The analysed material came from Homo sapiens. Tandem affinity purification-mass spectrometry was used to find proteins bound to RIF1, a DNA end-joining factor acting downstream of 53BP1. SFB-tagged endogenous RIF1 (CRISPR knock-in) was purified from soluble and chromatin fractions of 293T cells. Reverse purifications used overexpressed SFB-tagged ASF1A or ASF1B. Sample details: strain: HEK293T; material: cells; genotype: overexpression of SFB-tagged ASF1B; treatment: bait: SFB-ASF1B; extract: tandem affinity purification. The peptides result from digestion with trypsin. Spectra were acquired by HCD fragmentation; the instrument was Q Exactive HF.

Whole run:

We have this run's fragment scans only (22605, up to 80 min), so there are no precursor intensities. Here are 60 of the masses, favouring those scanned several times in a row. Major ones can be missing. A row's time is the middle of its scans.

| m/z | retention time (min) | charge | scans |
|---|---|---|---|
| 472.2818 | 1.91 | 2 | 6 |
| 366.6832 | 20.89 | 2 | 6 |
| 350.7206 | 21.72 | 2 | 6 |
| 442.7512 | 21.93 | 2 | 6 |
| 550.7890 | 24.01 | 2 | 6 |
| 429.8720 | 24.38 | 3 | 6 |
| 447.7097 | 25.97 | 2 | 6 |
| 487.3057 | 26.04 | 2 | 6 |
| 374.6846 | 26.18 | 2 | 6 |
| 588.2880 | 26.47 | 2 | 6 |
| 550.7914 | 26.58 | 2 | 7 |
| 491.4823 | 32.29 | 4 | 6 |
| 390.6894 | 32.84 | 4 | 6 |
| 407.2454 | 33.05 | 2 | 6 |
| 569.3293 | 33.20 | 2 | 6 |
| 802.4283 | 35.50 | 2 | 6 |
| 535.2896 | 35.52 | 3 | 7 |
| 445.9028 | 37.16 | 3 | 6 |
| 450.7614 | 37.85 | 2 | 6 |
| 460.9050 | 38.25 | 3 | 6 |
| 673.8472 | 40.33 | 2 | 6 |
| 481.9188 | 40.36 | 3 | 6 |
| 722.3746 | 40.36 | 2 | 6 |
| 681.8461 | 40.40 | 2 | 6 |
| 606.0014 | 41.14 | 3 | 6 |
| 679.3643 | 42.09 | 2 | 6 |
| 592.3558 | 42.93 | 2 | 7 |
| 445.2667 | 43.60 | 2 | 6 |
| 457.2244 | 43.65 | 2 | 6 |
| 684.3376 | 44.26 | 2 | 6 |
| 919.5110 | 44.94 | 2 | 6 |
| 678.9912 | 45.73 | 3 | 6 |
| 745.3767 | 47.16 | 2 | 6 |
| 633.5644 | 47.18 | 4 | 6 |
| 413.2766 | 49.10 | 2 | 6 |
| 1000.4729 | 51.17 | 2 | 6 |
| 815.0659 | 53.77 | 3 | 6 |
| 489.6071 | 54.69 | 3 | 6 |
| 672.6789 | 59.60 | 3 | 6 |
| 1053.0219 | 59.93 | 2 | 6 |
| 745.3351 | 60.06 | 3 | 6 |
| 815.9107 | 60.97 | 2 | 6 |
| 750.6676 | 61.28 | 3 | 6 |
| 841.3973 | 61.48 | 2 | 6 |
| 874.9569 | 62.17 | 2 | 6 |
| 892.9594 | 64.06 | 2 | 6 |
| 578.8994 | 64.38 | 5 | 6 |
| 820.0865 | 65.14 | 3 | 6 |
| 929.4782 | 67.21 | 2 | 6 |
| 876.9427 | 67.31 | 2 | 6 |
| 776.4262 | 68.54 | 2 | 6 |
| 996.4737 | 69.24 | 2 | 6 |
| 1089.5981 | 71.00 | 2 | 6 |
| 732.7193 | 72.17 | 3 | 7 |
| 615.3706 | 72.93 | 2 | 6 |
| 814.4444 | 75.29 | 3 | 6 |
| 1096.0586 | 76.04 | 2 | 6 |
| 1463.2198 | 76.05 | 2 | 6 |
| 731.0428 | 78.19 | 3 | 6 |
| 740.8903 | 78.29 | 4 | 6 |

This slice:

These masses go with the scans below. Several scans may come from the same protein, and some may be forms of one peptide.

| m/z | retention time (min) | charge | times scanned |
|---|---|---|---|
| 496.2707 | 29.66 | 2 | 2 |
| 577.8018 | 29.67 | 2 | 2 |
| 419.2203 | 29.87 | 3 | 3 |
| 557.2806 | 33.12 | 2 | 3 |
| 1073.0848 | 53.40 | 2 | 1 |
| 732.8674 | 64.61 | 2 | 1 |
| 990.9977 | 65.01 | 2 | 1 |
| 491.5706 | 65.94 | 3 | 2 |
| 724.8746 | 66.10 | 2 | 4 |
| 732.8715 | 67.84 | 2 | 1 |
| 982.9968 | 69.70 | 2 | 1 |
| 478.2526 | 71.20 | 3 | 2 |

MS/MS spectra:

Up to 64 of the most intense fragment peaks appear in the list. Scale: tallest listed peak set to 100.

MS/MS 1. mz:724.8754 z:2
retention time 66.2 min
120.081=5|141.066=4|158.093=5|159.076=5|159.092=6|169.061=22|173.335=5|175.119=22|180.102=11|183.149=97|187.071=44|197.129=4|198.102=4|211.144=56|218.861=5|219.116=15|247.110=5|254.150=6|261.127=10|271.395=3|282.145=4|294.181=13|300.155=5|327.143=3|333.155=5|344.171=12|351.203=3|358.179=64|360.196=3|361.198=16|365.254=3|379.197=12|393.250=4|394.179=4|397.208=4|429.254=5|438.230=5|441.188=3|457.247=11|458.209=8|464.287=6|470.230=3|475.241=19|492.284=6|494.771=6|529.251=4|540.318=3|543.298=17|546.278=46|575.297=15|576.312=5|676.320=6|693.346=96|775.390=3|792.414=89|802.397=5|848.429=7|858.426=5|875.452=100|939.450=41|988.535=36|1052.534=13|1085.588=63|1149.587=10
Fragment matches:
y1	175.12
y2	361.20
y3	475.24
y4	546.28
y5	693.35
y6	792.41
y7	939.45
y7++	470.23
y8	1052.53
y9	1149.59
y9++	575.30
b2	187.07
b3	300.16
b4	397.21
y1-NH3	158.09
y2-NH3	344.17
y4-NH3	529.25
y5-NH3	676.32
y6-NH3	775.39
y7-CH4SO	875.45
y7-CH4SO++	438.23
y8-CH4SO	988.54
y9-CH4SO	1085.59
y9-CH4SO++	543.30
b2-H2O	169.06
b3-H2O	282.15
b4-H2O	379.20
b5-H2O	492.28
a2	159.08
int(LP-CO)	183.15
int(LP)	211.14
int(M(+15.99)V-CO)	219.12
int(M(+15.99)V)	247.11
int(LM(+15.99))	261.13
int(FAN)	333.16
int(PLM(+15.99))	358.18
int(LM(+15.99)V)	360.20
int(M(+15.99)VF)	394.18
int(PLM(+15.99)V)	457.25
imm(F)	120.08
imm(W)	159.09
Proposed peptides:
  EGLPLM(+15.99)VFANWR: 99%

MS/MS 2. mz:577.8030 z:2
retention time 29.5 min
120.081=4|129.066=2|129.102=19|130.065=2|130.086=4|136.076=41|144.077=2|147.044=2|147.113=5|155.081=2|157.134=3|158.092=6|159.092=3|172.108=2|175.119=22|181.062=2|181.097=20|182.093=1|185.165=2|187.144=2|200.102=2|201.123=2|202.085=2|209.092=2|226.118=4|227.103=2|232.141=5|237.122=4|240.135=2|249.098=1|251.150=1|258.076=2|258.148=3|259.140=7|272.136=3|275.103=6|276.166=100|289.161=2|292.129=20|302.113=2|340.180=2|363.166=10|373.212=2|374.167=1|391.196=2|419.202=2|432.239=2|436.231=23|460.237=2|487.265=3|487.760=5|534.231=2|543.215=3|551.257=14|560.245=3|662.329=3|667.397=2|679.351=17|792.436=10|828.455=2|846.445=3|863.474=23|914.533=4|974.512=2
Fragment matches:
y1	175.12
y2	289.16
y3	436.23
y4	551.26
y5	679.35
y5++	340.18
y6	792.44
y7	863.47
y7++	432.24
b2	292.13
b3	363.17
y1-NH3	158.09
y2-NH3	272.14
y3-NH3	419.20
y4-NH3	534.23
y5-NH3	662.33
y7-NH3	846.45
y8-NH3	974.51
y8-H2O++	487.27
y8-NH3++	487.76
b2-NH3	275.10
int(QA-CO)	172.11
int(QA)	200.10
int(KDF)	391.20
imm(F)	120.08
imm(Y)	136.08
Proposed peptides:
  YQAIKDFNR: 99%

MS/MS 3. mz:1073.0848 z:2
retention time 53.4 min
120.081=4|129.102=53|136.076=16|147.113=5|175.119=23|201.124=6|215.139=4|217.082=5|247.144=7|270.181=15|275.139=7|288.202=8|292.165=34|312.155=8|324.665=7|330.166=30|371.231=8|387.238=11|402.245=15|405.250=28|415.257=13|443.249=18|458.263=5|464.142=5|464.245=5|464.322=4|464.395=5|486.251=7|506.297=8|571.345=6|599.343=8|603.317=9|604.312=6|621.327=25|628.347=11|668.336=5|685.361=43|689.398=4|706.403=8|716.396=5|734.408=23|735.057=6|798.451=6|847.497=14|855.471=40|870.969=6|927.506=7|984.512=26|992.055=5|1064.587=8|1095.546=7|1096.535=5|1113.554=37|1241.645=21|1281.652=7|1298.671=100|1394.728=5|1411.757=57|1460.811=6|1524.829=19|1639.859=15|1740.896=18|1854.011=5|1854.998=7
Fragment matches:
y1	175.12
y2	288.20
y3	402.25
y5	628.35
y6	685.36
y7	798.45
y8	855.47
y9	984.51
y10	1113.55
y11	1241.65
y12	1298.67
y13	1411.76
y14	1524.83
y15	1639.86
y16	1740.90
y16++	870.97
y17	1854.01
y17++	927.51
b2	292.17
b3	405.25
b4	506.30
b5	621.33
b6	734.41
b7	847.50
b13	1460.81
y6-NH3	668.34
y10-H2O	1095.55
y10-NH3	1096.54
y12-NH3	1281.65
y13-NH3	1394.73
b2-NH3	275.14
b3-H2O	387.24
b5-H2O	603.32
b6-H2O	716.40
int(IT)	215.14
int(TD)	217.08
int(ITD-H2O)	312.16
int(ITD)	330.17
int(ITDI)	443.25
int(KITD)	458.26
imm(Y)	136.08
Proposed peptides:
  YKITDIIGKEEGIGPENLR: 99%

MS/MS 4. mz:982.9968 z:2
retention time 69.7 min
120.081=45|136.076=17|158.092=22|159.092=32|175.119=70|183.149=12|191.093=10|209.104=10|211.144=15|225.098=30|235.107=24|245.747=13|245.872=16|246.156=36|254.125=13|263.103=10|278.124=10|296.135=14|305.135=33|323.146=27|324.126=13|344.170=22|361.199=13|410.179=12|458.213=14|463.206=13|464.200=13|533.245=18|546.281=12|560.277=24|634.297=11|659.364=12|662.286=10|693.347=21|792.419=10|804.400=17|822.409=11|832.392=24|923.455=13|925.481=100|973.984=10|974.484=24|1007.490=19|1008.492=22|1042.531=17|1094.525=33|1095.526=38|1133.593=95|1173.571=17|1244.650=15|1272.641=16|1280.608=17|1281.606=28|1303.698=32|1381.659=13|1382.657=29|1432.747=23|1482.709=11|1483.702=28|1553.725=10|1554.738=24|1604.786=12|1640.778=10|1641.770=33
Relative to scan 1, this peptide measures about 516.24 Da heavier. Recurring here: that scan's y1, y2, y4, y5 and y6.
Fragment matches:
y1	175.12
y2	361.20
y4	546.28
y5	693.35
y6	792.42
y7	923.46
y9	1133.59
y11	1303.70
y12	1432.75
y15++	925.48
b2	263.10
b4	533.25
b5	662.29
b7	832.39
b9	1042.53
b10	1173.57
b11	1272.64
b14	1604.79
y1-NH3	158.09
y2-NH3	344.17
y3-NH3	458.21
a2	235.11
a5	634.30
a7	804.40
a11	1244.65
precursor-H2O++	973.98
precursor-NH3++	974.48
int(LP-CO)	183.15
int(LP)	211.14
imm(F)	120.08
imm(W)	159.09
Proposed peptides:
  DFNREGLPLMVFANWR: 99%
Another precursor seems to contribute: NAHSATTWSGQYVGGAEAR/2 at m/z 981.96, with y2 246.16, b3 323.15, b4 410.18, y6 560.28, y8 822.41, y10 1007.49, y11 1094.53, y12 1280.61, y13 1381.66, y15 1553.73

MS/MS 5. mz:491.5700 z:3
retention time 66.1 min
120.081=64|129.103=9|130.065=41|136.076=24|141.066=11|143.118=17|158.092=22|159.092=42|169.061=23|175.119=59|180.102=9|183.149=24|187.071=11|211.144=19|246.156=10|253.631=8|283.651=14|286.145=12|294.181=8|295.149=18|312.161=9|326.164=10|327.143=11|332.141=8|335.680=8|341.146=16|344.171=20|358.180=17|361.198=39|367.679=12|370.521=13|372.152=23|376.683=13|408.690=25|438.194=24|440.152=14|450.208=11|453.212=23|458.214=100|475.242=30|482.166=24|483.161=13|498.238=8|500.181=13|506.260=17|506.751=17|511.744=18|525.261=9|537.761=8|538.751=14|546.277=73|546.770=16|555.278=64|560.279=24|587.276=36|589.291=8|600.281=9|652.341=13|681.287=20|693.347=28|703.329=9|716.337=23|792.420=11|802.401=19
Fragment matches: no assignments
Proposed peptides: unknown

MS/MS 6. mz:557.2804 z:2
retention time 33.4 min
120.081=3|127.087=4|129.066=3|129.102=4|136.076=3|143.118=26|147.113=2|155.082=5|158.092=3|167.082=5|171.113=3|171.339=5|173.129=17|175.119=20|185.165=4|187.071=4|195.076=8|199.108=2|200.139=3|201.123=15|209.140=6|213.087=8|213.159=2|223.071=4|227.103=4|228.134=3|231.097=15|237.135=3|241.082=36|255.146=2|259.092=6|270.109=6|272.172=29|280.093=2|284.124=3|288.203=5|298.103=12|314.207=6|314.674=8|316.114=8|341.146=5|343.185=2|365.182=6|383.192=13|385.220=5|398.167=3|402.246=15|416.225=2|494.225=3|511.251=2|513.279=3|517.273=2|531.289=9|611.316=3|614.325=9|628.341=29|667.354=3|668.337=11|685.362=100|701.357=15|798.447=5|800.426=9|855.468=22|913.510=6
Relative to scan 3, this peptide measures about 1031.61 Da lighter. Shared peaks include scan 3's y1, y2, y3, y5, y6, y7 and y8.
Fragment matches:
y1	175.12
y2	288.20
y3	402.25
y4	531.29
y5	628.34
y5++	314.67
y6	685.36
y6++	343.19
y7	798.45
y8	855.47
b2	259.09
b3	316.11
y1-NH3	158.09
y3-NH3	385.22
y4-H2O	513.28
y5-NH3	611.32
y6-H2O	667.35
y6-NH3	668.34
b2-H2O	241.08
b3-H2O	298.10
a2	231.10
int(GP-CO)	127.09
int(GI-CO)	143.12
int(GP)	155.08
int(GI)	171.11
int(EG)	187.07
int(PE-CO)	199.11
int(NL-CO)	200.14
int(PE)	227.10
int(NL)	228.13
int(GPE)	284.12
int(PEN)	341.15
int(GPEN)	398.17
Proposed peptides:
  EEGIGPENLR: 99%

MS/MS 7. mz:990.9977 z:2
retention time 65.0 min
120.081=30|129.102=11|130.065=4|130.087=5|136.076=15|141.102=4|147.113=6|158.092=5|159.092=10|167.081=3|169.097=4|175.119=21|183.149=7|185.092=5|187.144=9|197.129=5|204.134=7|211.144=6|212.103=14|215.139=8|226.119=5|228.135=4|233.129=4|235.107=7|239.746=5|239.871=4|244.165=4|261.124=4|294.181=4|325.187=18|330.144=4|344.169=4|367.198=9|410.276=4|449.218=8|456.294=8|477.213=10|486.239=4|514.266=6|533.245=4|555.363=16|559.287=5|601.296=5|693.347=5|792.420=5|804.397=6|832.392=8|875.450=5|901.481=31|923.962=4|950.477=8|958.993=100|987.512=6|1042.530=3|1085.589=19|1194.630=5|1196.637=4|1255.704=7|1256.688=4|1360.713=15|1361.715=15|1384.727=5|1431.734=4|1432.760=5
Against scan 4, this peptide measures about 16.00 Da heavier. The peaks in common include that scan's b4, b7, b9, y1, y5 and y6.
Fragment matches:
y1	175.12
y5	693.35
y6	792.42
b4	533.25
b7	832.39
b9	1042.53
y1-NH3	158.09
y2-NH3	344.17
y7-CH4SO	875.45
y9-CH4SO	1085.59
a2	235.11
a7	804.40
precursor-CH4SO++	958.99
imm(F)	120.08
imm(W)	159.09
Proposed peptides:
  DFNREGLPLM(+15.99)VFANWR: 90%

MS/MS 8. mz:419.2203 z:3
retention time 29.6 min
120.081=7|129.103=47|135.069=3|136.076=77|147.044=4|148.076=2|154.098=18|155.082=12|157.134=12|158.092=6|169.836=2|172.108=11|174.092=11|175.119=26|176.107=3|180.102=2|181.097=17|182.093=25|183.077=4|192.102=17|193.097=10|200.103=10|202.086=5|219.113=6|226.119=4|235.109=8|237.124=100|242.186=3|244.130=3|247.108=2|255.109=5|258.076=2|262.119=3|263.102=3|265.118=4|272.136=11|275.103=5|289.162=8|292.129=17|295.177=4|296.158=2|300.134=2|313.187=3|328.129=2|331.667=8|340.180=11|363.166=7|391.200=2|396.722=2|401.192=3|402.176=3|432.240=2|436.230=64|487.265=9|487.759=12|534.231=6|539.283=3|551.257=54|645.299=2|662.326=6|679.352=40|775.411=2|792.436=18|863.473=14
Relative to scan 2, the neutral mass is about 101.05 Da heavier. Recurring here: scan 2's y2, y3, y4, y5, y5++, y6, y7 and y7++.
Fragment matches:
y1	175.12
y2	289.16
y3	436.23
y4	551.26
y5	679.35
y5++	340.18
y6	792.44
y6++	396.72
y7	863.47
y7++	432.24
b2	265.12
y1-NH3	158.09
y2-NH3	272.14
y4-NH3	534.23
y5-NH3	662.33
y5-NH3++	331.67
y6-NH3	775.41
y8-H2O++	487.27
y8-NH3++	487.76
b2-H2O	247.11
a2	237.12
int(QA-CO)	172.11
int(QA)	200.10
int(DF-CO)	235.11
int(IK)	242.19
int(KD)	244.13
int(FN)	262.12
int(DF)	263.10
int(YQ)	292.13
int(QAI)	313.19
int(YQA)	363.17
int(KDF)	391.20
imm(F)	120.08
imm(Y)	136.08
Proposed peptides:
  TYQAIKDFNR: 99%

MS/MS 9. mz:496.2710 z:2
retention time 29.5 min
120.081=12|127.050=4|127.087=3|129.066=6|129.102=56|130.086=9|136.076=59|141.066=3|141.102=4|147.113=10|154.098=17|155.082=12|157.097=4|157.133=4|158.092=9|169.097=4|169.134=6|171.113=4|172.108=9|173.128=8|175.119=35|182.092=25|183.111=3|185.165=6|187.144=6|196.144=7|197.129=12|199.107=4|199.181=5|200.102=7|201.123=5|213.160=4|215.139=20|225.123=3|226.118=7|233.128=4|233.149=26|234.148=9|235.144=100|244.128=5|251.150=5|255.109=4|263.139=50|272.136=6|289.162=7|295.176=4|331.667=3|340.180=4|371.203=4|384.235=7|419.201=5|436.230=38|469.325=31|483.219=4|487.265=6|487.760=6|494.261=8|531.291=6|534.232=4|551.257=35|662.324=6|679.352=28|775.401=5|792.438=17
Against scan 2, the neutral mass is about 163.06 Da lighter. Recurring here: scan 2's y1, y2, y3, y4, y5, y5++ and y6. Moved by the same mass: that scan's b3 to 200.10 (b2 here).
Fragment matches:
y1	175.12
y2	289.16
y3	436.23
y4	551.26
y5	679.35
y5++	340.18
y6	792.44
b2	200.10
y1-NH3	158.09
y2-NH3	272.14
y3-NH3	419.20
y4-NH3	534.23
y5-NH3	662.32
y5-NH3++	331.67
b2-H2O	182.09
b3-H2O	295.18
a2	172.11
precursor-H2O++	487.27
precursor-NH3++	487.76
imm(F)	120.08
Proposed peptides:
  QAIKDFNR: 99%

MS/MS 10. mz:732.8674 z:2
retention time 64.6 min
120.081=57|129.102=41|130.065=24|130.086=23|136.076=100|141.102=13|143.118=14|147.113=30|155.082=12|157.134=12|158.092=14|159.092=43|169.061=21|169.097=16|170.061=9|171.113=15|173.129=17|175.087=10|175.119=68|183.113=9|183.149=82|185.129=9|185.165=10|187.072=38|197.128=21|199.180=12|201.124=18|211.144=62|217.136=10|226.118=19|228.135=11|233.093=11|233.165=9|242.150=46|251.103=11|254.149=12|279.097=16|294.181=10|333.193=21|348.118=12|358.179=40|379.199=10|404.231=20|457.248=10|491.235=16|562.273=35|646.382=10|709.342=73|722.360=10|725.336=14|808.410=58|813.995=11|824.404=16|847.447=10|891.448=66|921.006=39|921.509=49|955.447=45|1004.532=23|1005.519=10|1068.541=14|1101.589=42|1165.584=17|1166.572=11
Relative to scan 1, this peptide measures about 15.98 Da heavier. Recurring here: scan 1's b2 and y1. Moved by the same mass: that scan's y3 to 491.24, y4 to 562.27, y5 to 709.34, y6 to 808.41, y7 to 955.45.
Fragment matches:
y1	175.12
y3	491.24
y4	562.27
y5	709.34
y6	808.41
y7	955.45
y9	1165.58
b2	187.07
y1-NH3	158.09
y7-CH4SO	891.45
y8-CH4SO	1004.53
y9-CH4SO	1101.59
b2-H2O	169.06
b4-H2O	379.20
int(PLM(+15.99))	358.18
int(PLM(+15.99)V)	457.25
imm(F)	120.08
imm(W)	159.09
Proposed peptides:
  EGLPLM(+15.99)VFANW(+15.99)R: 75%
  another sequence or form: 25%

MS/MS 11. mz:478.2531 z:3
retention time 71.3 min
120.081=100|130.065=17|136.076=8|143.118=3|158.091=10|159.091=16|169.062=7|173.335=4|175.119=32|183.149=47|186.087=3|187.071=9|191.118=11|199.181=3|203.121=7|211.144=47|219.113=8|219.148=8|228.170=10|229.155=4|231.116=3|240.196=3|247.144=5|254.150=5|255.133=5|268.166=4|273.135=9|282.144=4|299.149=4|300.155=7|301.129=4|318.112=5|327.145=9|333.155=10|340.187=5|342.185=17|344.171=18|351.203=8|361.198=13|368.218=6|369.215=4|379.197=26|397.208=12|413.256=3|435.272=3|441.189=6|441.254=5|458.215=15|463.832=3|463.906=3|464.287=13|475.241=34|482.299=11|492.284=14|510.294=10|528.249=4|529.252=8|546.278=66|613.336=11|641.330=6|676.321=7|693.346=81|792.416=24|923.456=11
Against scan 1, this peptide measures about 16.00 Da lighter. Recurring here: that scan's b3, b4, y1, y2, y3, y4, y5 and y6. Shifted by that mass: scan 1's y7 to 923.46.
Fragment matches:
y1	175.12
y2	361.20
y3	475.24
y4	546.28
y5	693.35
y6	792.42
y7	923.46
b2	187.07
b3	300.16
b4	397.21
b5	510.29
b6	641.33
y1-NH3	158.09
y2-NH3	344.17
y3-NH3	458.22
y4-NH3	529.25
y5-NH3	676.32
b2-H2O	169.06
b3-H2O	282.14
b4-H2O	379.20
b5-H2O	492.28
a4	369.22
a5	482.30
a6	613.34
int(LP-CO)	183.15
int(AN)	186.09
int(FA-CO)	191.12
int(MV-CO)	203.12
int(LP)	211.14
int(FA)	219.11
int(VF-CO)	219.15
int(MV)	231.12
int(VF)	247.14
int(GLP)	268.17
int(NW-CO)	273.14
int(NW)	301.13
int(FAN)	333.16
int(PLM)	342.19
int(PLMV)	441.25
imm(F)	120.08
imm(W)	159.09
Proposed peptides:
  EGLPLMVFANWR: 99%

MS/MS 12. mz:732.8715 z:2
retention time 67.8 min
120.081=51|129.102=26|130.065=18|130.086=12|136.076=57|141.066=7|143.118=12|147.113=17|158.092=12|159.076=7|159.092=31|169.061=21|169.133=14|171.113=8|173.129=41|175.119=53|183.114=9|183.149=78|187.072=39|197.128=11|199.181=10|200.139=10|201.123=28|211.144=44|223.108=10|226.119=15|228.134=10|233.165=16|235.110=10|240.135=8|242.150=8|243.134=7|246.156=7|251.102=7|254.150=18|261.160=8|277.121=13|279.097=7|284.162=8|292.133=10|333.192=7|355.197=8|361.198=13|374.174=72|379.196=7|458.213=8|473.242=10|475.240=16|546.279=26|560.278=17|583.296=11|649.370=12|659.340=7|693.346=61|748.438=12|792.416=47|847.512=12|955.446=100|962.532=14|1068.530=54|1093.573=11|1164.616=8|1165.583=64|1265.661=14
Compared with scan 11, this peptide measures about 31.99 Da heavier. Recurring here: that scan's b2, y1, y2, y3, y4, y5 and y6. Shifted by that mass: scan 11's y7 to 955.45.
Fragment matches:
y1	175.12
y2	361.20
y3	475.24
y4	546.28
y5	693.35
y6	792.42
y7	955.45
y8	1068.53
y9	1165.58
y9++	583.30
b2	187.07
y1-NH3	158.09
y3-NH3	458.21
b2-H2O	169.06
b4-H2O	379.20
a2	159.08
int(GL-CO)	143.12
int(GL)	171.11
int(LP-CO)	183.15
int(LP)	211.14
int(LM(+31.99))	277.12
int(PLM(+31.99))	374.17
int(PLM(+31.99)V)	473.24
imm(F)	120.08
imm(W)	159.09
Proposed peptides:
  EGLPLM(+31.99)VFANWR: 90%

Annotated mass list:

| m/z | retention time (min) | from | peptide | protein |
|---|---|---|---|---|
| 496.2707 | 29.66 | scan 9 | QAIKDFNR | ACACA |
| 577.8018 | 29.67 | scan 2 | YQAIKDFNR | ACACA |
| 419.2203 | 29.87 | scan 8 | TYQAIKDFNR | ACACA |
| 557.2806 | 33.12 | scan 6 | EEGIGPENLR | ACACA |
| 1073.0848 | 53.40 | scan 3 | YKITDIIGKEEGIGPENLR | ACACA |
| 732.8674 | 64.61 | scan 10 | EGLPLM(+15.99)VFANW(+15.99)R (uncertain) | ACACA, if the peptide is right |
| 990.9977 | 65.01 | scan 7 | DFNREGLPLM(+15.99)VFANWR | ACACA |
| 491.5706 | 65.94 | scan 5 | not assigned | - |
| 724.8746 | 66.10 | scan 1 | EGLPLM(+15.99)VFANWR | ACACA |
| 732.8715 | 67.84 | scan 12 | EGLPLM(+31.99)VFANWR | ACACA |
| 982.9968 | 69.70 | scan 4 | DFNREGLPLMVFANWR | ACACA |
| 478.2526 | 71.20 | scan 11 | EGLPLMVFANWR | ACACA |

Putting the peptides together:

- Scans 1, 2, 3, 4, 6, 7, 8, 9, 11 and 12: 7 peptides of Acetyl-CoA carboxylase 1 (ACACA, Q13085). These scans cover residues 1780-1798 and 2026-2047 of its 2346 residues. Scan 10 may belong here too.